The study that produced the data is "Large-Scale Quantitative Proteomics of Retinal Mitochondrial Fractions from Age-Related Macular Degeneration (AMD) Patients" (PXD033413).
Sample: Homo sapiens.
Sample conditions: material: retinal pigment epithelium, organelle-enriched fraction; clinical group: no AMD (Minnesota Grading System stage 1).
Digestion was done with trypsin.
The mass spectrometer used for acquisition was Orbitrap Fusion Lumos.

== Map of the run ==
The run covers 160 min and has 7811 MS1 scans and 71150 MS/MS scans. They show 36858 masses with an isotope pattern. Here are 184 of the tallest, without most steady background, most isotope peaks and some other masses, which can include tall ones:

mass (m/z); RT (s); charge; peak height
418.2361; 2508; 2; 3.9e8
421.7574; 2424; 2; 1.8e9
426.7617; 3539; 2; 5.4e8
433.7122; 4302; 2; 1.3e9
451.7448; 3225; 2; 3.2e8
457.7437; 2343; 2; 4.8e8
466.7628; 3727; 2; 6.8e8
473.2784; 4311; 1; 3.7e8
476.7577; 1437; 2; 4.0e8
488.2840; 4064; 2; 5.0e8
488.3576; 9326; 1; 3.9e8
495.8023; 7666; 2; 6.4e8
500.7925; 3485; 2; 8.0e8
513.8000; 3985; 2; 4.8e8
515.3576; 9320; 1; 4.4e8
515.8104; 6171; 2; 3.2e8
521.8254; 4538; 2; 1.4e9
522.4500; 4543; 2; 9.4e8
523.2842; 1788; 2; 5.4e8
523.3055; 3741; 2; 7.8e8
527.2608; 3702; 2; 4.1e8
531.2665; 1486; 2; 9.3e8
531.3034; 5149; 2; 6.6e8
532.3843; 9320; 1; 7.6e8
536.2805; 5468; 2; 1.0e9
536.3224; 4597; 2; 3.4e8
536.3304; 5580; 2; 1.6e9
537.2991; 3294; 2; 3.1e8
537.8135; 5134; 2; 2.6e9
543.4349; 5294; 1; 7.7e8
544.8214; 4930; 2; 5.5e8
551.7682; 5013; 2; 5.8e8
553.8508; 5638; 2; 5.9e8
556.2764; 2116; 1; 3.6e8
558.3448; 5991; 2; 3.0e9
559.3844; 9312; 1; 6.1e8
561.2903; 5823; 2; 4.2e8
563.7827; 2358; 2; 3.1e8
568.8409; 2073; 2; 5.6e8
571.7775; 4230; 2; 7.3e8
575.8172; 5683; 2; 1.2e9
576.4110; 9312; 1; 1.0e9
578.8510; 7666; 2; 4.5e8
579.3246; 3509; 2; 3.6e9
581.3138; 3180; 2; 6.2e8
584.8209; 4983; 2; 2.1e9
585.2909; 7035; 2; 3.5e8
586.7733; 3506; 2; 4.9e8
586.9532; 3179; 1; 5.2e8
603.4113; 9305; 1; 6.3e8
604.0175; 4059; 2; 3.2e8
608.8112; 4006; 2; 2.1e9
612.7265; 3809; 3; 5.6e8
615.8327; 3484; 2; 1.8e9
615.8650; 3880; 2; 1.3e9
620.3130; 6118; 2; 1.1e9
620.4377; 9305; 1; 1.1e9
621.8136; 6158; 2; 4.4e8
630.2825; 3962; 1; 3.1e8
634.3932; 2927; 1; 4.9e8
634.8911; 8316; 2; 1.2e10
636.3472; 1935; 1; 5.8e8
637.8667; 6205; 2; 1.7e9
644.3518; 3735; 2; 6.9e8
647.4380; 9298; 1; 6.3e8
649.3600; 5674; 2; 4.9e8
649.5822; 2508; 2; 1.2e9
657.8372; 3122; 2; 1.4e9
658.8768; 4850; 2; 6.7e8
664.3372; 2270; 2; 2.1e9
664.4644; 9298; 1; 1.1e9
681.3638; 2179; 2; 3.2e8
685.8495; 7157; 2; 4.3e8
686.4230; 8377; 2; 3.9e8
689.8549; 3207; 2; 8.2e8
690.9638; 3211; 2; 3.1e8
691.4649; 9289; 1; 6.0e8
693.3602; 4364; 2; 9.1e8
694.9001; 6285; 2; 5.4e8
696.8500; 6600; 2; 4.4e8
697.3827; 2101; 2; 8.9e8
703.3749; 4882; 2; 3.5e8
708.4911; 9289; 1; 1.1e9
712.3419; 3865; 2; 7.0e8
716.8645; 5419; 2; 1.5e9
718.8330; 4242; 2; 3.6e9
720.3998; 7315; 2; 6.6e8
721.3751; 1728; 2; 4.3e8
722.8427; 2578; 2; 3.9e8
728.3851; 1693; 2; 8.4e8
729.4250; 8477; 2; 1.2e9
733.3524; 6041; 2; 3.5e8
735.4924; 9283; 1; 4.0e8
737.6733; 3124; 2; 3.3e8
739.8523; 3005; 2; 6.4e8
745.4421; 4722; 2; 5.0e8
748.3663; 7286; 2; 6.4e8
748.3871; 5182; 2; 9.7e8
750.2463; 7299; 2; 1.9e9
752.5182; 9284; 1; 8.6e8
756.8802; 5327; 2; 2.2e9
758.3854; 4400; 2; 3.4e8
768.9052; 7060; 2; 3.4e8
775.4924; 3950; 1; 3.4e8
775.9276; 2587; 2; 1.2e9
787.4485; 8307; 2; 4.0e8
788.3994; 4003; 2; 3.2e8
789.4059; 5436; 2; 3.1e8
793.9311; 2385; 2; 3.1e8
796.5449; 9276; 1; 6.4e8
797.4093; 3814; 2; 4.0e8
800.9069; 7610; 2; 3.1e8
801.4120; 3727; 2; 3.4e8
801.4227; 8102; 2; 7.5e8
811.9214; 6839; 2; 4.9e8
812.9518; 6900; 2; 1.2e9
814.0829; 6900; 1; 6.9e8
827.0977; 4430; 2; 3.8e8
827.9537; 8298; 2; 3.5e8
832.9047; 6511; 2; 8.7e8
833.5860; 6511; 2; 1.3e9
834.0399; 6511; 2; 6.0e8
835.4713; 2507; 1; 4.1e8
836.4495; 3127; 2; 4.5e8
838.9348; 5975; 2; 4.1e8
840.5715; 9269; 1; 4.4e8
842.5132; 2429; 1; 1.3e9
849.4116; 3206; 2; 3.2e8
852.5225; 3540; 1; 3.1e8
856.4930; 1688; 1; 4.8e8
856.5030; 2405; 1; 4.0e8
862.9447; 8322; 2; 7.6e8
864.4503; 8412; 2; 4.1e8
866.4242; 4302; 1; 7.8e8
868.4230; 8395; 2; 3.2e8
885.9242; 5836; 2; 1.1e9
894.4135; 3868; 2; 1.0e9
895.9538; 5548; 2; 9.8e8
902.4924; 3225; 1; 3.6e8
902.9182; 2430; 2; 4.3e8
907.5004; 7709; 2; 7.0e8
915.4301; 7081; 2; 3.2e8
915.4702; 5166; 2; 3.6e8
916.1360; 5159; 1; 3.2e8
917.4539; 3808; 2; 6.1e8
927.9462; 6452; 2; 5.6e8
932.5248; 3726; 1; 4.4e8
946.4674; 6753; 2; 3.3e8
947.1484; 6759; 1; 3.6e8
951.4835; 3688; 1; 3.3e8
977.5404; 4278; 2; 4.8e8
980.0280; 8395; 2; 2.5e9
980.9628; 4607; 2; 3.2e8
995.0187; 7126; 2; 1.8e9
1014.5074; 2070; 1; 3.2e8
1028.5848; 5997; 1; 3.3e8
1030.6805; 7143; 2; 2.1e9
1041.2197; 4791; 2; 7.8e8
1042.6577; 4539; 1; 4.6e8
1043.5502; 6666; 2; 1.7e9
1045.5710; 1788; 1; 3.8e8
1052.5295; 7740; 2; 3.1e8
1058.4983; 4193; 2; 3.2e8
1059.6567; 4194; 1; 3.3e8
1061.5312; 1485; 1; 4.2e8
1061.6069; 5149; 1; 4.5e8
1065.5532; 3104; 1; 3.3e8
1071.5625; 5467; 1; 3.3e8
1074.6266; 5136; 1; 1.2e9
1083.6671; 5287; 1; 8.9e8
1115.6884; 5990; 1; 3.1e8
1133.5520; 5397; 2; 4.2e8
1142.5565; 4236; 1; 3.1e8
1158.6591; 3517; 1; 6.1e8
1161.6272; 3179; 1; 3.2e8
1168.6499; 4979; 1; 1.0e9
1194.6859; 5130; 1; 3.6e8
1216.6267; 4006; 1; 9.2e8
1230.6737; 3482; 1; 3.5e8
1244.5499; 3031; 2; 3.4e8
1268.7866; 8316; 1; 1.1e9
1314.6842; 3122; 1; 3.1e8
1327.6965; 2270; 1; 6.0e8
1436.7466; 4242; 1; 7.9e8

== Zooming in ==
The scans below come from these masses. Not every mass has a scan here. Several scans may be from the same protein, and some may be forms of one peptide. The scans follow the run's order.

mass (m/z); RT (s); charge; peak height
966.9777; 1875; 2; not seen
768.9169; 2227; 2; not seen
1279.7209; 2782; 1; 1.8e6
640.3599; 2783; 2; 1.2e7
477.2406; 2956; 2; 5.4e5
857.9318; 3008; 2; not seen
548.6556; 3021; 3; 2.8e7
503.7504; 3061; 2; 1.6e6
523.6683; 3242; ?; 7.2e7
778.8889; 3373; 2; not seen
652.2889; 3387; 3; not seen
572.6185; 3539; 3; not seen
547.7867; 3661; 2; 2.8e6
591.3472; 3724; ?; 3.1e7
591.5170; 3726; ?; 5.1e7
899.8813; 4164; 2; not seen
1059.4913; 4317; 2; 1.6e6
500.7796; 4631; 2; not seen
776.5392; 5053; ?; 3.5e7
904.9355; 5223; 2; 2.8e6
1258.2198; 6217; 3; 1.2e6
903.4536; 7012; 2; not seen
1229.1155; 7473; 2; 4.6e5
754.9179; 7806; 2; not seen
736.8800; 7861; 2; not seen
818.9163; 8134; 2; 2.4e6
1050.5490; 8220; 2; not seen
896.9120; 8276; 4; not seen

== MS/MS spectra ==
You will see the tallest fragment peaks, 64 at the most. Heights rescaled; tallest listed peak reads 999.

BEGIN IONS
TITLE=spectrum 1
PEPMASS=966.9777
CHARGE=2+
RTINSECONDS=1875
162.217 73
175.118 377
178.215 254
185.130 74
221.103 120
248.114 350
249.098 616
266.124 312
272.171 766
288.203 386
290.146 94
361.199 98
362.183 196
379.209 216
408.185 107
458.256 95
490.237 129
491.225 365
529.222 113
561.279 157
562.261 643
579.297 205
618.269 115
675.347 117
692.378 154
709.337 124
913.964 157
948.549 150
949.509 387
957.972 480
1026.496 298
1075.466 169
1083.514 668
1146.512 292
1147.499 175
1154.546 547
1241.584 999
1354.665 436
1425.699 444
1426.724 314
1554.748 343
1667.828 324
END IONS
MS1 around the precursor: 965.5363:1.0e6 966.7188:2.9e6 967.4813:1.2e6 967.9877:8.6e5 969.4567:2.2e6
Matches: {"QHLEALSAGPGTSGSHLDR": "99%"}
From: ATP-binding cassette sub-family A member 2 (ABCA2, Q9BZC7)
Labelled peaks:
175.118	y1
248.114	b2-H2O
249.098	b2-NH3
266.124	b2
290.146	y2
361.199	b3-H2O
362.183	b3-NH3
379.209	b3
490.237	b4-H2O
491.225	b4-NH3
561.279	b5-H2O
562.261	b5-NH3
675.347	b6-NH3
692.378	b6
957.972	parent-H2O²⁺
1026.496	y10
1083.514	y11
1154.546	y12
1241.584	y13
1354.665	y14
1425.699	y15
1554.748	y16
1667.828	y17

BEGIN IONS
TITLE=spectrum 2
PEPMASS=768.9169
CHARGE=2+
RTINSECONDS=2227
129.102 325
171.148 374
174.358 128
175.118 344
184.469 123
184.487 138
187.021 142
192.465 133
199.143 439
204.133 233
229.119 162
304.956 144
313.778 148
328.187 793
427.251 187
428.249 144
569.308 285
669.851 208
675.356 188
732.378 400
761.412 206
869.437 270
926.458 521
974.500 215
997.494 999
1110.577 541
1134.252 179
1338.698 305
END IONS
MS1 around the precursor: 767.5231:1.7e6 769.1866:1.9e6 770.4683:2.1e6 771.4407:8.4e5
Matches: {"VVEVLAGHGHLYSR": "99%"}
From: Fatty acid synthase (FASN, P49327)
Labelled peaks:
171.148	a2
175.118	y1
199.143	b2
229.119	VE internal
328.187	b3
427.251	b4
669.851	y12²⁺
675.356	y5
732.378	y6
869.437	y7
926.458	y8
997.494	y9
1110.577	y10
1338.698	y12

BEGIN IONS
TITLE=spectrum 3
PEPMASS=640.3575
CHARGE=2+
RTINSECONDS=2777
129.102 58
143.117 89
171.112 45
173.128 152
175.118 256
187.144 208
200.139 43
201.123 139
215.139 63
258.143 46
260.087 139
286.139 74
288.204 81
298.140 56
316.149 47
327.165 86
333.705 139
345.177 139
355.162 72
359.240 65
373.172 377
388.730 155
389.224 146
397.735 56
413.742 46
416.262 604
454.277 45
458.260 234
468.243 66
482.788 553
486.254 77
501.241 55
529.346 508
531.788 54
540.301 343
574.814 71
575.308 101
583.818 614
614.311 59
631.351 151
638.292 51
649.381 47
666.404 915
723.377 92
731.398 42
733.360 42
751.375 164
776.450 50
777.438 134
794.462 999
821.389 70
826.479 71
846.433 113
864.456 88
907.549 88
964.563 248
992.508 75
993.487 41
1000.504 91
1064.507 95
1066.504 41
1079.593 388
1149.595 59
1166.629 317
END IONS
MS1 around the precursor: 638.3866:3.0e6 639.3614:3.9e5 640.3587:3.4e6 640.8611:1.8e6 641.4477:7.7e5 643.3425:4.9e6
Matches: {"ISDGIQHLGALR": "99%"}
From: Sodium- and chloride-dependent GABA transporter 2 (SLC6A13, Q9NSD5)
Labelled peaks:
143.117	GI-CO internal
171.112	GI internal
173.128	a2
175.118	y1
201.123	b2
260.087	SDG internal
286.139	DGI internal
288.204	y2
298.140	b3-H2O
316.149	b3
333.705	y6²⁺
345.177	a4
355.162	b4-H2O
359.240	y3
373.172	b4
389.224	y7-NH3²⁺
397.735	y7²⁺
416.262	y4
454.277	y8²⁺
458.260	a5
468.243	b5-H2O
482.788	y9²⁺
486.254	b5
529.346	y5
531.788	y10-NH3²⁺
540.301	y10²⁺
574.814	y11-H2O²⁺
575.308	y11-NH3²⁺
583.818	y11²⁺
614.311	b6
631.351	parent-H2O²⁺
649.381	y6-NH3
666.404	y6
723.377	a7
733.360	b7-H2O
751.375	b7
777.438	y7-NH3
794.462	y7
864.456	b8
907.549	y8
964.563	y9
992.508	b10
1079.593	y10
1149.595	y11-NH3
1166.629	y11

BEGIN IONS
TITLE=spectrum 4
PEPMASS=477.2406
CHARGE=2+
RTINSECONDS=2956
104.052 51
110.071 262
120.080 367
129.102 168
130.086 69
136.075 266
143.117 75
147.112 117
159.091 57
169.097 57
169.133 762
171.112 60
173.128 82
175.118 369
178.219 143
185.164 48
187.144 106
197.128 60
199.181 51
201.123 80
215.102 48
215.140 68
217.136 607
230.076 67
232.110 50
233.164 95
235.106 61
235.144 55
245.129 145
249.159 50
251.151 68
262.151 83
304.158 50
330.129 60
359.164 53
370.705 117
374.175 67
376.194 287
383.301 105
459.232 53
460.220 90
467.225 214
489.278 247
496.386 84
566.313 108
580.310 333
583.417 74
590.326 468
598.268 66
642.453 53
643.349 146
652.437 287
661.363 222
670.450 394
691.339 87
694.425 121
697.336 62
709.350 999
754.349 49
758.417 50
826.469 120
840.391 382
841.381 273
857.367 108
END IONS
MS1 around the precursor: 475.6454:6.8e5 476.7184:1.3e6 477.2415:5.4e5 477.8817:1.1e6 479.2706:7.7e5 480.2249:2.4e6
Matches: {"LMELYER": "99%"}
From: ATP-binding cassette sub-family F member 2 (ABCF2, Q9UG63)
Labelled peaks:
104.052	imm(M)
136.075	imm(Y)
175.118	y1
217.136	a2
245.129	b2
304.158	y2
374.175	b3
467.225	y3
580.310	y4
691.339	y5-H2O
709.350	y5
840.391	y6

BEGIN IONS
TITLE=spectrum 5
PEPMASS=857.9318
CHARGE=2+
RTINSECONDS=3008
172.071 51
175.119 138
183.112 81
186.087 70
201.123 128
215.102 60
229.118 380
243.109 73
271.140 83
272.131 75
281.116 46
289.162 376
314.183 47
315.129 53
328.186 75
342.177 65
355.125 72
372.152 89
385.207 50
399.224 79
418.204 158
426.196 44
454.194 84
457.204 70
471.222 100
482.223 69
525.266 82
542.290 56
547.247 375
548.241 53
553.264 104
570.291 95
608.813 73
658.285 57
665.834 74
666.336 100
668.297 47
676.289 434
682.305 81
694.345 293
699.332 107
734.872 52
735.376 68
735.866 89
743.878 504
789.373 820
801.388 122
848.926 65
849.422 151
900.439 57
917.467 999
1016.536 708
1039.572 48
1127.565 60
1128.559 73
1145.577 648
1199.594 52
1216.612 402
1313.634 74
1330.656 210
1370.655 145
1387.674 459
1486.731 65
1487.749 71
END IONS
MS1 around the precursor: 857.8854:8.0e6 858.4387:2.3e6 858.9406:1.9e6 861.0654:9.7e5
Matches: {"LDVGNAEVKLEEENR": "99%"}
From: B-cell receptor-associated protein 31 (BCAP31, P51572)
Labelled peaks:
172.071	GN internal
175.119	y1
186.087	NA internal
201.123	a2
215.102	DV internal
229.118	b2
243.109	GNA internal
271.140	VGN internal
272.131	y2-NH3
289.162	y2
315.129	NAE internal
328.186	b3
342.177	VGNA internal
372.152	GNAE internal
385.207	b4
418.204	y3
482.223	b5-NH3
542.290	a6
547.247	y4
553.264	b6-NH3
570.291	b6
608.813	y10²⁺
658.285	y5-H2O
665.834	y11²⁺
666.336	y11²⁺+i
676.289	y5
682.305	b7-NH3
694.345	y12²⁺
699.332	b7
734.872	y13-H2O²⁺
735.376	y13-H2O²⁺+i
743.878	y13²⁺
789.373	y6
801.388	y14²⁺
848.926	parent-H2O²⁺
849.422	parent-NH3²⁺
900.439	y7-NH3
917.467	y7
1016.536	y8
1039.572	b10
1127.565	y9-H2O
1128.559	y9-NH3
1145.577	y9
1199.594	y10-NH3
1216.612	y10
1313.634	y11-NH3
1330.656	y11
1370.655	y12-NH3
1387.674	y12

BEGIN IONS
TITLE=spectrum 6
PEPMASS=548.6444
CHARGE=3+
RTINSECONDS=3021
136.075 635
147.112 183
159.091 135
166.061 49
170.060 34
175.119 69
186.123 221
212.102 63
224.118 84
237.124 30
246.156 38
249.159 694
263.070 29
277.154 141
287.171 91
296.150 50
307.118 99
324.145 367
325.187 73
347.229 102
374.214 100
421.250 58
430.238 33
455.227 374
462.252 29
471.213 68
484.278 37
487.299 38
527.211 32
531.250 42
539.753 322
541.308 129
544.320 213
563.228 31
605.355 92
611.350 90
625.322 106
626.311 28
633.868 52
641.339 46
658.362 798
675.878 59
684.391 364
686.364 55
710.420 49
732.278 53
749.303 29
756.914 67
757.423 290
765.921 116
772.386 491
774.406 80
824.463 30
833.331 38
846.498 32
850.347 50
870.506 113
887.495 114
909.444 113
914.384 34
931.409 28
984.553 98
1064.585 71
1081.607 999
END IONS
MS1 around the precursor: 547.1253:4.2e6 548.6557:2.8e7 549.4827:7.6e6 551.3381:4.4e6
Matches: {"LYTGKPNLVNGLQAR": "99%"}
From: Ergosterol biosynthetic protein 28 homolog (ERG28, Q9UKR5)
Labelled peaks:
136.075	imm(Y)
175.119	y1
186.123	GK internal
212.102	PN internal
246.156	y2
249.159	a2
277.154	b2
287.171	TGK internal
325.187	PNL internal
374.214	y3
487.299	y4
541.308	y10²⁺
544.320	y5
605.355	y11²⁺
633.868	y12²⁺
641.339	y6-NH3
658.362	y6
675.878	y13-NH3²⁺
684.391	y13²⁺
756.914	y14-H2O²⁺
757.423	y7
765.921	y14²⁺
774.406	b7
870.506	y8
887.495	b8
984.553	y9
1064.585	y10-NH3
1081.607	y10

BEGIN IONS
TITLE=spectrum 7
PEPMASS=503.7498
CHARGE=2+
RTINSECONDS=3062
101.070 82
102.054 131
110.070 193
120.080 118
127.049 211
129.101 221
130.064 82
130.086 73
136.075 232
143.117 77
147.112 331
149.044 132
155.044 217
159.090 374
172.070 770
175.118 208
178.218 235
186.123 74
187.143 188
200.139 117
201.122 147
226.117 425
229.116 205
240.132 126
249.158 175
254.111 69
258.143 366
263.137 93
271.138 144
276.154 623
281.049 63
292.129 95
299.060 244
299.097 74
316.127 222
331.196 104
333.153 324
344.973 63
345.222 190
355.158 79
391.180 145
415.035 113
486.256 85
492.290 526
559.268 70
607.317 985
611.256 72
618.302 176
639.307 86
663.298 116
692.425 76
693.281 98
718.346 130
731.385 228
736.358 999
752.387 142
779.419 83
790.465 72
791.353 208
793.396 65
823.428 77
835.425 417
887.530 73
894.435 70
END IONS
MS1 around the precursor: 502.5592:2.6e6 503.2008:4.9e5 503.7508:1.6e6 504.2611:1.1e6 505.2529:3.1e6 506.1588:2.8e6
Matches: {"GNVEDFGLR": "99%"}
From: Mitoguardin 1 (MIGA1, Q8NAN2)
Labelled peaks:
102.054	imm(E)
120.080	imm(F)
155.044	b2-NH3
172.070	b2
175.118	y1
254.111	b3-NH3
271.138	b3
345.222	y3
492.290	y4
607.317	y5
718.346	y6-H2O
736.358	y6
835.425	y7

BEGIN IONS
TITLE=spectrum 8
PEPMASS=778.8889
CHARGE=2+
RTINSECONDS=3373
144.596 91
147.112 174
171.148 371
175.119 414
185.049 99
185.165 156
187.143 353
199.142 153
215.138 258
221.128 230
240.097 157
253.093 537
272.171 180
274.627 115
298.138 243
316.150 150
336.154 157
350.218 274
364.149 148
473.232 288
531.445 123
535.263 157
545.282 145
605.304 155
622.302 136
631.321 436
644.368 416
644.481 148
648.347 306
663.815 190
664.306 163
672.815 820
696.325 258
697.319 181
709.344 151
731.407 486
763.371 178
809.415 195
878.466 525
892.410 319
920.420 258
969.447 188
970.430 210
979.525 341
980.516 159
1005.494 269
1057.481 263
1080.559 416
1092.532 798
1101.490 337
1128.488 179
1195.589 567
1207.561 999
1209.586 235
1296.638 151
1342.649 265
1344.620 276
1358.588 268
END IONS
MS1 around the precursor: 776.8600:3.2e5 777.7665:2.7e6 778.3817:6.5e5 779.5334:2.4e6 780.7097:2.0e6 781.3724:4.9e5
Matches: {"LVHDSLEDLQMTR": "99%"}
From: Polyamine-transporting ATPase 13A3 (ATP13A3, Q9H7F0)
Labelled peaks:
175.119	y1
185.165	a2
298.138	DSL-H2O internal
316.150	DSL internal
350.218	b3
535.263	y4
631.321	y5-NH3
648.347	y5
663.815	y11-H2O²⁺
664.306	y11-NH3²⁺
672.815	y11²⁺
763.371	y6
892.410	y7
1005.494	y8
1092.532	y9
1207.561	y10
1344.620	y11

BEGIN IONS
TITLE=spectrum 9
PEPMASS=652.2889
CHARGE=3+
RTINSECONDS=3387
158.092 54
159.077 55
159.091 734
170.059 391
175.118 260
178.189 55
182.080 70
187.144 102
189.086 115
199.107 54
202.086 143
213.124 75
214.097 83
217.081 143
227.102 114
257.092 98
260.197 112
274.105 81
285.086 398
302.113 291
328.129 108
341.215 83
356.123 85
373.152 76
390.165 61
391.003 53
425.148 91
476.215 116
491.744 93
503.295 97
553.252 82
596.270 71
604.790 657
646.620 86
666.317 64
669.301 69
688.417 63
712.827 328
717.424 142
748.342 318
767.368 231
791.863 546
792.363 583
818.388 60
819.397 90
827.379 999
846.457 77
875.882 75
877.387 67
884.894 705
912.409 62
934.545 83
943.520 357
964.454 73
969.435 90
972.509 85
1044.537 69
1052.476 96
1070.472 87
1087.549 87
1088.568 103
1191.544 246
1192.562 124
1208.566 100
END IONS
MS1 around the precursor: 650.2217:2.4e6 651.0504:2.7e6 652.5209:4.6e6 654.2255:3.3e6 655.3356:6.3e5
Matches: {"WDASASEPEYMEEVRR": "99%"}
From: Mitofusin-2 (MFN2, O95140)
Labelled peaks:
158.092	y1-NH3
159.077	AS internal
159.091	imm(W)
175.118	y1
189.086	SE-CO internal
199.107	EP-CO internal
217.081	SE internal
227.102	EP internal
274.105	DAS internal
302.113	b2
373.152	b3
390.165	PEY internal
491.744	y7²⁺
596.270	y9-NH3²⁺
604.790	y9²⁺
646.620	parent-NH3³⁺
669.301	y10²⁺
712.827	y11²⁺
748.342	y12²⁺
791.863	y13²⁺
792.363	y13²⁺+i
827.379	y14²⁺
875.882	y15-H2O²⁺
884.894	y15²⁺
964.454	y7-H2O
1191.544	y9-NH3
1208.566	y9

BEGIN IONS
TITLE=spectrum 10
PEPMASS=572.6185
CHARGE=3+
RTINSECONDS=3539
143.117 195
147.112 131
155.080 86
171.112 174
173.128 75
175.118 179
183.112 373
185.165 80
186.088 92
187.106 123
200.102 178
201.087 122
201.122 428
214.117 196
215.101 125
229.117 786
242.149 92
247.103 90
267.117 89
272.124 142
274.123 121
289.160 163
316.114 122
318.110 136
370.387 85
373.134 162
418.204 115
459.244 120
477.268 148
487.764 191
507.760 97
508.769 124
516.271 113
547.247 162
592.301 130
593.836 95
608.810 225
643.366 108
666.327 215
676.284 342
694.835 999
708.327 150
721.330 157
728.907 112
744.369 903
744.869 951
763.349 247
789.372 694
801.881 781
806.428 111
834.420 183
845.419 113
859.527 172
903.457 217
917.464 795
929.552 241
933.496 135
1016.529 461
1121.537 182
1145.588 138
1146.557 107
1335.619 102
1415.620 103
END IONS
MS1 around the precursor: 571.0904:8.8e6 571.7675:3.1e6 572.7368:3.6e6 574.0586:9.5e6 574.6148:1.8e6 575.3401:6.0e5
Relative to scan 5, the neutral mass is about 0.98 Da heavier. Shared peaks include that scan's y3, y4, y5, y6, y7, y8, y9 and y10²⁺. Shifted by that mass, divided by the ion's charge: that scan's y11²⁺ to 666.327, y12²⁺ to 694.835, y13²⁺ to 744.369, y14²⁺ to 801.881.
Matches: {"LDVGN(deam)AEVKLEEENR": "98%"}
From: B-cell receptor-associated protein 31 (BCAP31, P51572)
Labelled peaks:
175.118	y1
187.106	DV-CO internal
201.087	AE internal
201.122	a2
215.101	DV internal
229.117	b2
272.124	DVG internal
274.123	y4²⁺
289.160	y2
316.114	N(deam)AE internal
373.134	EEN internal
418.204	y3
508.769	y8²⁺
547.247	y4
608.810	y10²⁺
666.327	y11²⁺
676.284	y5
694.835	y12²⁺
744.369	y13²⁺
744.869	y13²⁺+i
789.372	y6
801.881	y14²⁺
917.464	y7
1016.529	y8
1145.588	y9

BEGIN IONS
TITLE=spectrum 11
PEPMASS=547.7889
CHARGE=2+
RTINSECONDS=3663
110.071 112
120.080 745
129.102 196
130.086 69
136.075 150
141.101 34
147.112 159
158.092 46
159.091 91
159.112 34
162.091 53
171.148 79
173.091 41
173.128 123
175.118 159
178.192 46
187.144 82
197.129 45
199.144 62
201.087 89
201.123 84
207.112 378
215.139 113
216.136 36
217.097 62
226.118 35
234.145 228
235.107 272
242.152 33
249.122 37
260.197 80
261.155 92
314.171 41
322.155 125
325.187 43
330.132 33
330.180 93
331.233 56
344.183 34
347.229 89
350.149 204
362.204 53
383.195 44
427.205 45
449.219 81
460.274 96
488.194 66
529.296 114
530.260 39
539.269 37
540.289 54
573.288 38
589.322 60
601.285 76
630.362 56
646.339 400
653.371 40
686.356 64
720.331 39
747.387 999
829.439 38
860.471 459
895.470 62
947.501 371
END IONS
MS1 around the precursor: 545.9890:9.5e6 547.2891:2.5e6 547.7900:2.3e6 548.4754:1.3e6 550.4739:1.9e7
Matches: {"FSITGEEALK": "99%"}
From: Rab effector MyRIP (MYRIP, Q8NFW9)
Labelled peaks:
120.080	imm(F)
129.102	y1-H2O
130.086	y1-NH3
147.112	y1
173.091	EA-CO internal
173.128	SI-CO internal
187.144	IT-CO internal
197.129	IT-H2O internal
201.087	EA internal
201.123	SI internal
207.112	a2
215.139	IT internal
217.097	b2-H2O
235.107	b2
260.197	y2
314.171	EAL internal
330.180	b3-H2O
331.233	y3
460.274	y4
589.322	y5
646.339	y6
747.387	y7
860.471	y8
947.501	y9

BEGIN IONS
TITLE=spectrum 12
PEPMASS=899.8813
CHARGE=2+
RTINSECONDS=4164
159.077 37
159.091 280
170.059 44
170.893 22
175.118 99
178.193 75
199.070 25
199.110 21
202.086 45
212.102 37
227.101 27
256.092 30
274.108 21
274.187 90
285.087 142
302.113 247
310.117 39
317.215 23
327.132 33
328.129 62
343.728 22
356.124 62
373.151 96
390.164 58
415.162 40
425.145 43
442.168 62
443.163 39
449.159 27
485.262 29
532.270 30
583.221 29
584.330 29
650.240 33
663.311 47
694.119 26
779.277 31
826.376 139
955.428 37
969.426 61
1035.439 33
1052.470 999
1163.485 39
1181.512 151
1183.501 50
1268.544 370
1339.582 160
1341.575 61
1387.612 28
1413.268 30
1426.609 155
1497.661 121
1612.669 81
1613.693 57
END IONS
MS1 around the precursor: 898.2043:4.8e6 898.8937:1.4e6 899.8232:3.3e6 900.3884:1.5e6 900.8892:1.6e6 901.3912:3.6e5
Compared with scan 9, the neutral mass is about 156.10 Da lighter. Recurring here: that scan's b2, b3 and y1. Moved by the same mass: scan 9's y9 to 1052.470 (y8 here).
Matches: {"WDASASEPEYMEEVR": "99%"}
From: Mitofusin-2 (MFN2, O95140)
Labelled peaks:
159.077	AS internal
159.091	imm(W)
175.118	y1
227.101	EP internal
274.187	y2
302.113	b2
373.151	b3
390.164	PEY internal
442.168	b4-H2O
532.270	y4
663.311	y5
826.376	y6
1035.439	y8-NH3
1052.470	y8
1181.512	y9
1268.544	y10
1339.582	y11
1426.609	y12
1497.661	y13
1612.669	y14

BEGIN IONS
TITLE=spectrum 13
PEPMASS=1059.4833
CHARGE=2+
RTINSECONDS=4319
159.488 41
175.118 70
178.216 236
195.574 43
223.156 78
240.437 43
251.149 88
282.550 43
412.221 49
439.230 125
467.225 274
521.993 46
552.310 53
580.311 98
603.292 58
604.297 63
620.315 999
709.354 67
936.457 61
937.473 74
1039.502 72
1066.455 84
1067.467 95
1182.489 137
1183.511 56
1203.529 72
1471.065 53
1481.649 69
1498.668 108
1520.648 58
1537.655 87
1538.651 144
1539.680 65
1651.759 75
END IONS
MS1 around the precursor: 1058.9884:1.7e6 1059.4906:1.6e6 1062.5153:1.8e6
Matches: {"LAHED(-h2o)AEC(cam)EKLMELYER": "15%", "LAHE(-h2o)DAEC(cam)EKLMELYER": "5%", "LAHEDAE(-h2o)C(cam)EKLMELYER": "5%", "LAHEDAEC(cam)E(-h2o)KLMELYER": "5%"}
From: ATP-binding cassette sub-family F member 2 (ABCF2, Q9UG63), if the peptide is right
Labelled peaks (best match):
175.118	y1
467.225	y3
580.311	y4
709.354	y5
936.457	y7-NH3
1481.649	y11-H2O
1520.648	b13-H2O
1538.651	b13
1651.759	b14

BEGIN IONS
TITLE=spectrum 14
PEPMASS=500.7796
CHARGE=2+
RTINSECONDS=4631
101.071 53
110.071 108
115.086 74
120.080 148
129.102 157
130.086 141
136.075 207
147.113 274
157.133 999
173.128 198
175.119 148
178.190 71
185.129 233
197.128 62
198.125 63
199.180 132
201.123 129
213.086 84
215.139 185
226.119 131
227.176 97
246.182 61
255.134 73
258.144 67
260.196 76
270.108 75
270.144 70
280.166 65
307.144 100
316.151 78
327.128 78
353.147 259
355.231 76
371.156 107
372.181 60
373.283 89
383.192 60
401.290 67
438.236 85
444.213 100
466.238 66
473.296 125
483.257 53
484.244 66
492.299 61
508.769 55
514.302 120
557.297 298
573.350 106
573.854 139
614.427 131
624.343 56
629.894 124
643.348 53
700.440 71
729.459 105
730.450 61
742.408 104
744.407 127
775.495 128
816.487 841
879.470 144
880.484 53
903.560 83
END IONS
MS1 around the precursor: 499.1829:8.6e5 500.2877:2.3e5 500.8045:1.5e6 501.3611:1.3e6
Matches: no reliable match

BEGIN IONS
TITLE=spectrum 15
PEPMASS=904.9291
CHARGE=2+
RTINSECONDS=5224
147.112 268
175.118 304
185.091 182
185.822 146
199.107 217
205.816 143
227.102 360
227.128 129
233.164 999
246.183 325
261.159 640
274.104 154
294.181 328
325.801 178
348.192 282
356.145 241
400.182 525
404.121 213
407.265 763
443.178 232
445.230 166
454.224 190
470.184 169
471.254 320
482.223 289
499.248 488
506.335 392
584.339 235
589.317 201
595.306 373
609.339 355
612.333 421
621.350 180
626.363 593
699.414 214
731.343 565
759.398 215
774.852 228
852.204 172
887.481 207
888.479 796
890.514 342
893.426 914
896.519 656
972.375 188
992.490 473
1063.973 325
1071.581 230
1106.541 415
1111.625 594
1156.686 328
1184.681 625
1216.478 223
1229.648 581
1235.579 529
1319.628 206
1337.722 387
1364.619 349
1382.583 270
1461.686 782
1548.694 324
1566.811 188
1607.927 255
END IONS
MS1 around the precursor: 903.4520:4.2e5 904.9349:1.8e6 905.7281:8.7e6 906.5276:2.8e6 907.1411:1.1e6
Matches: {"FLSPEENVC(cam)NEMLVK": "99%"}
From: Polyamine-transporting ATPase 13A3 (ATP13A3, Q9H7F0)
Labelled peaks:
147.112	y1
233.164	a2
246.183	y2
261.159	b2
348.192	b3
356.145	PEE internal
404.121	C(cam)NE internal
443.178	SPEE internal
731.343	y12²⁺
774.852	y13²⁺
893.426	y7
992.490	y8
1106.541	y9
1235.579	y10
1364.619	y11
1461.686	y12
1548.694	y13
Apparently also in the isolation window: SVVGISRPFQIPPGSLR/2 at m/z 905.52, with y1 175.118, y6 626.363, b7 699.414, y10 1111.625, b11 1184.681

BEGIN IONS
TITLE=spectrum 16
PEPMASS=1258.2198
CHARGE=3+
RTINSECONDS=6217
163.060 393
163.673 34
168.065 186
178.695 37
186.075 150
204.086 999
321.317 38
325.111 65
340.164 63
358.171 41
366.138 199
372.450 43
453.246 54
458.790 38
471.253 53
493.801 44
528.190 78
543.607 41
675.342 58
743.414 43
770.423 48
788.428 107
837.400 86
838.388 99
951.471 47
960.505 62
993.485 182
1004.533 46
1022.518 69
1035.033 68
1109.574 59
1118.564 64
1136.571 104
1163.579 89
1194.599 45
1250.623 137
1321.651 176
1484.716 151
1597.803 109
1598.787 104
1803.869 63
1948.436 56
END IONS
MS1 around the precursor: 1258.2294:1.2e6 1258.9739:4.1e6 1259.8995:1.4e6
Matches: {"GQTALGFLYASGLGVN(HexNAc2Hex8)SSQAK selected as M+1": "90%"}
From: Protein sel-1 homolog 1 (SEL1L, Q9UBV2)
Labelled peaks:
168.065	HexNAc-2H2O
186.075	HexNAc-H2O
204.086	HexNAc
340.164	b4-H2O
358.171	b4
366.138	HexHexNAc
453.246	b5-H2O
471.253	b5
528.190	Hex2HexNAc
675.342	b7
770.423	b8-H2O
788.428	b8
960.505	y10
1004.533	b10-H2O
1022.518	b10
1035.033	Y0²⁺
1109.574	b11
1118.564	y12
1136.571	Y1²⁺
1598.787	y16

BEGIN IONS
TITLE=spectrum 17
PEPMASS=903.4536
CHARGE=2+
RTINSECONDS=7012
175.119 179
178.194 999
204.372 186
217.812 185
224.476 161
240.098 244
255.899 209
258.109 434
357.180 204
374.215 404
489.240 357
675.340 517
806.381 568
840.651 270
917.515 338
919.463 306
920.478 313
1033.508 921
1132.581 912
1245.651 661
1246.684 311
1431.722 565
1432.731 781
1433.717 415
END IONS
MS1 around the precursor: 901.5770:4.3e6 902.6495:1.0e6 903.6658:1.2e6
Matches: {"SSTVGEIVNLMSVDAQR": "99%"}
From: Multidrug resistance-associated protein 1 (ABCC1, P33527)
Labelled peaks:
175.119	y1
258.109	b3-H2O
357.180	b4-H2O
374.215	y3
489.240	y4
675.340	y6
806.381	y7
919.463	y8
1033.508	y9
1132.581	y10
1245.651	y11
1431.722	y13
1432.731	y13+i

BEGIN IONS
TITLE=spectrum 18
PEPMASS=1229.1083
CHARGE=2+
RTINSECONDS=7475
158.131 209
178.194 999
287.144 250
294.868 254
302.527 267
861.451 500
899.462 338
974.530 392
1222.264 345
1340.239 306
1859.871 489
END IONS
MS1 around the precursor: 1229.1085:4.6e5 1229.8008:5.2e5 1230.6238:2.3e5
Matches: {"LGAGDAIAEENVDDIISTEFIHK": "60%"}
From: Mitoguardin 1 (MIGA1, Q8NAN2), if the peptide is right
Labelled peaks:
861.451	y7
974.530	y8
1859.871	y16

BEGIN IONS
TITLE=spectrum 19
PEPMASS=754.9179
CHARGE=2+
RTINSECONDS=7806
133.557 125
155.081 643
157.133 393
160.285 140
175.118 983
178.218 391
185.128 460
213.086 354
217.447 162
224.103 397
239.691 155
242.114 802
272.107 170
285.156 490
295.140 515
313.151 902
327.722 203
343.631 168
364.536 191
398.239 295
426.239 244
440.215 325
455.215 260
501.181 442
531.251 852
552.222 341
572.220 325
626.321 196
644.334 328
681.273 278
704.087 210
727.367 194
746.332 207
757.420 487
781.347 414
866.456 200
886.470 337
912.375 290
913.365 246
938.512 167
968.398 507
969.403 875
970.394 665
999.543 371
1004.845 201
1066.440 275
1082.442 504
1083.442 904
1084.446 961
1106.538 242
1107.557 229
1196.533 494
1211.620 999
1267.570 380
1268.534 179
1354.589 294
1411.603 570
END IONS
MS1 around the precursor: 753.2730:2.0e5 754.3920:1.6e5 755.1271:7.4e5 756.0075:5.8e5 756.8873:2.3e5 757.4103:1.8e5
Matches: {"ALLPDLEILPSGDR": "99%"}
From: Multidrug resistance-associated protein 1 (ABCC1, P33527)
Labelled peaks:
157.133	a2
175.118	y1
185.128	b2
224.103	PSG-H2O internal
242.114	PSG internal
455.215	PDLE internal
531.251	y5
626.321	y6-H2O
644.334	y6
757.420	y7
999.543	y9
1211.620	y11

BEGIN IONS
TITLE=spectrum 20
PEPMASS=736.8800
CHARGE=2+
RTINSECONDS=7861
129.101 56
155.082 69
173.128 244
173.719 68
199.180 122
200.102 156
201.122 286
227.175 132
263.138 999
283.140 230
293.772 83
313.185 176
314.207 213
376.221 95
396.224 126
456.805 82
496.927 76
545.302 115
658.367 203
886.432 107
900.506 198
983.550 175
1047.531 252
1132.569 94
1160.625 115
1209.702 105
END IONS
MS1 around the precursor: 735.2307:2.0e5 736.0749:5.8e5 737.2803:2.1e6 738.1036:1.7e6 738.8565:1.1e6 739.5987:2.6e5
Matches: {"AQLLC(cam)TQPGQLPF": "90%"}
From: Semaphorin-4A (SEMA4A, Q9H3S1)
Labelled peaks:
200.102	b2
263.138	y2
283.140	QPG internal
313.185	b3
376.221	y3
396.224	PGQL internal

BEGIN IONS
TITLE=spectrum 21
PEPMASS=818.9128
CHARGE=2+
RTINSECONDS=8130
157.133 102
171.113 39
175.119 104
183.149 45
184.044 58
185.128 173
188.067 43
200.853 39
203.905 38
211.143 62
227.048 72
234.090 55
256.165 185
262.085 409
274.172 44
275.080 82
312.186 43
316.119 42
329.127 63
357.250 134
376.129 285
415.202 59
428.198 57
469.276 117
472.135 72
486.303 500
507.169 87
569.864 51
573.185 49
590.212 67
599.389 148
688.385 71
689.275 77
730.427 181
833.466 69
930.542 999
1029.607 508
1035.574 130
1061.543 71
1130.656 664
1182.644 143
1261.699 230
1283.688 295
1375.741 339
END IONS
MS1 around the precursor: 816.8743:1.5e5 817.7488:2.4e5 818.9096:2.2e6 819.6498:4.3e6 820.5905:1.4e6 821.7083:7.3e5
Matches: {"TC(cam)NMTVLSMLPTLR": "99%"}
From: Peroxisomal biogenesis factor 3 (PEX3, P56589)
Labelled peaks:
175.119	y1
183.149	LP-CO internal
211.143	LP internal
234.090	a2
262.085	b2
275.080	C(cam)N internal
376.129	b3
469.276	y4-NH3
486.303	y4
507.169	b4
590.212	b5-H2O
599.389	y5
689.275	b6-H2O
730.427	y6
930.542	y8
1029.607	y9
1130.656	y10
1261.699	y11
1375.741	y12
Apparently also in the isolation window: ALAVTFTTFVTEPLK/2 at m/z 819.46, with b2 185.128, b3 256.165, y3 357.250, y9 1035.574, y10 1182.644, y11 1283.688

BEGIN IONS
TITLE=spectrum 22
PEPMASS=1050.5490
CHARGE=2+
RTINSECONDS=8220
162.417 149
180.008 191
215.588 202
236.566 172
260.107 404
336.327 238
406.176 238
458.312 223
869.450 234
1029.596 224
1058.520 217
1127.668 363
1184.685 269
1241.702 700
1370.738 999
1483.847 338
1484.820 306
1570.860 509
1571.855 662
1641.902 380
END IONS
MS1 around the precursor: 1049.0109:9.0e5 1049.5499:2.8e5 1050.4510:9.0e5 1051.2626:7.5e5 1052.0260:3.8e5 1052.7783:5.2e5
Matches: {"MQAQASIEGGPQLSMLGLLR": "90%"}
From: Mitochondrial adenyl nucleotide antiporter SLC25A23 (SLC25A23, Q9BV35)
Labelled peaks:
260.107	b2
458.312	y4
1127.668	y10
1184.685	y11
1241.702	y12
1370.738	y13
1483.847	y14
1570.860	y15
1571.855	y15+i
1641.902	y16

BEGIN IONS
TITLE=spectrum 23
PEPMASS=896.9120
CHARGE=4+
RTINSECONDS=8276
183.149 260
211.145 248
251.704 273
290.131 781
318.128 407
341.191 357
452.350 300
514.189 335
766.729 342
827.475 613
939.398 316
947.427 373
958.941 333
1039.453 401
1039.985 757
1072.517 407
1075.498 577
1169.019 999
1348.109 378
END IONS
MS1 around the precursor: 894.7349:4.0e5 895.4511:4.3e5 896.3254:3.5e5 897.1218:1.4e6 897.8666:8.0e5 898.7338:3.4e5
Matches: {"MWPLAFGSGMGLGMAYSNC(cam)QHDFQAPYLLHGK": "60%"}
From: MICOS complex subunit MIC10 (MICOS10, Q5TGZ0), if the peptide is right
Labelled peaks:
183.149	PL-CO internal
211.145	PL internal
290.131	a2
318.128	b2
341.191	y3
827.475	y7
947.427	b9
1169.019	y20²⁺
1348.109	y24²⁺

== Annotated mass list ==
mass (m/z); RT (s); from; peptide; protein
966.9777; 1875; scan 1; QHLEALSAGPGTSGSHLDR; ABCA2
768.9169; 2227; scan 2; VVEVLAGHGHLYSR; FASN
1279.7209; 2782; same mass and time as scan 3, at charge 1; ISDGIQHLGALR; SLC6A13
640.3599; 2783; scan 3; ISDGIQHLGALR; SLC6A13
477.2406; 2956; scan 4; LMELYER; ABCF2
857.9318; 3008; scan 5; LDVGNAEVKLEEENR; BCAP31
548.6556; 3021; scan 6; LYTGKPNLVNGLQAR; ERG28
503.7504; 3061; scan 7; GNVEDFGLR; MIGA1
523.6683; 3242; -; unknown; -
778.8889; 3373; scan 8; LVHDSLEDLQMTR; ATP13A3
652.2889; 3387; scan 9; WDASASEPEYMEEVRR; MFN2
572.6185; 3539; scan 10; LDVGN(deam)AEVKLEEENR; BCAP31
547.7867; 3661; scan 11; FSITGEEALK; MYRIP
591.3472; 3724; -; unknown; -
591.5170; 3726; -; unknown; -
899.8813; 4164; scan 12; WDASASEPEYMEEVR; MFN2
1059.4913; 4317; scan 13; LAHED(-h2o)AEC(cam)EKLMELYER (only a guess); ABCF2, if the peptide is right
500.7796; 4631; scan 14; unknown; -
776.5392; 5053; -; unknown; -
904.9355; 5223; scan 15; FLSPEENVC(cam)NEMLVK; ATP13A3
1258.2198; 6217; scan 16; GQTALGFLYASGLGVN(HexNAc2Hex8)SSQAK selected as M+1; SEL1L
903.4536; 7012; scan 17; SSTVGEIVNLMSVDAQR; ABCC1
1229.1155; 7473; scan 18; LGAGDAIAEENVDDIISTEFIHK (uncertain); MIGA1, if the peptide is right
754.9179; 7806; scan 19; ALLPDLEILPSGDR; ABCC1
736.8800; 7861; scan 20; AQLLC(cam)TQPGQLPF; SEMA4A
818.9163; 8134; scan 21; TC(cam)NMTVLSMLPTLR; PEX3
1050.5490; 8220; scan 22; MQAQASIEGGPQLSMLGLLR; SLC25A23
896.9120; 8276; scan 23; MWPLAFGSGMGLGMAYSNC(cam)QHDFQAPYLLHGK (uncertain); MICOS10, if the peptide is right

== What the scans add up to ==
- Scans 8 and 15: 2 peptides of Polyamine-transporting ATPase 13A3 (ATP13A3, Q9H7F0). These scans cover residues 521-535 and 813-825 of its 1226 residues.
- Scans 9 and 12: 2 peptides of Mitofusin-2 (MFN2, O95140). These scans cover residues 260-275 of its 757 residues.
- Scans 17 and 19: 2 peptides of Multidrug resistance-associated protein 1 (ABCC1, P33527). These scans cover residues 417-433 and 745-758 of its 1531 residues.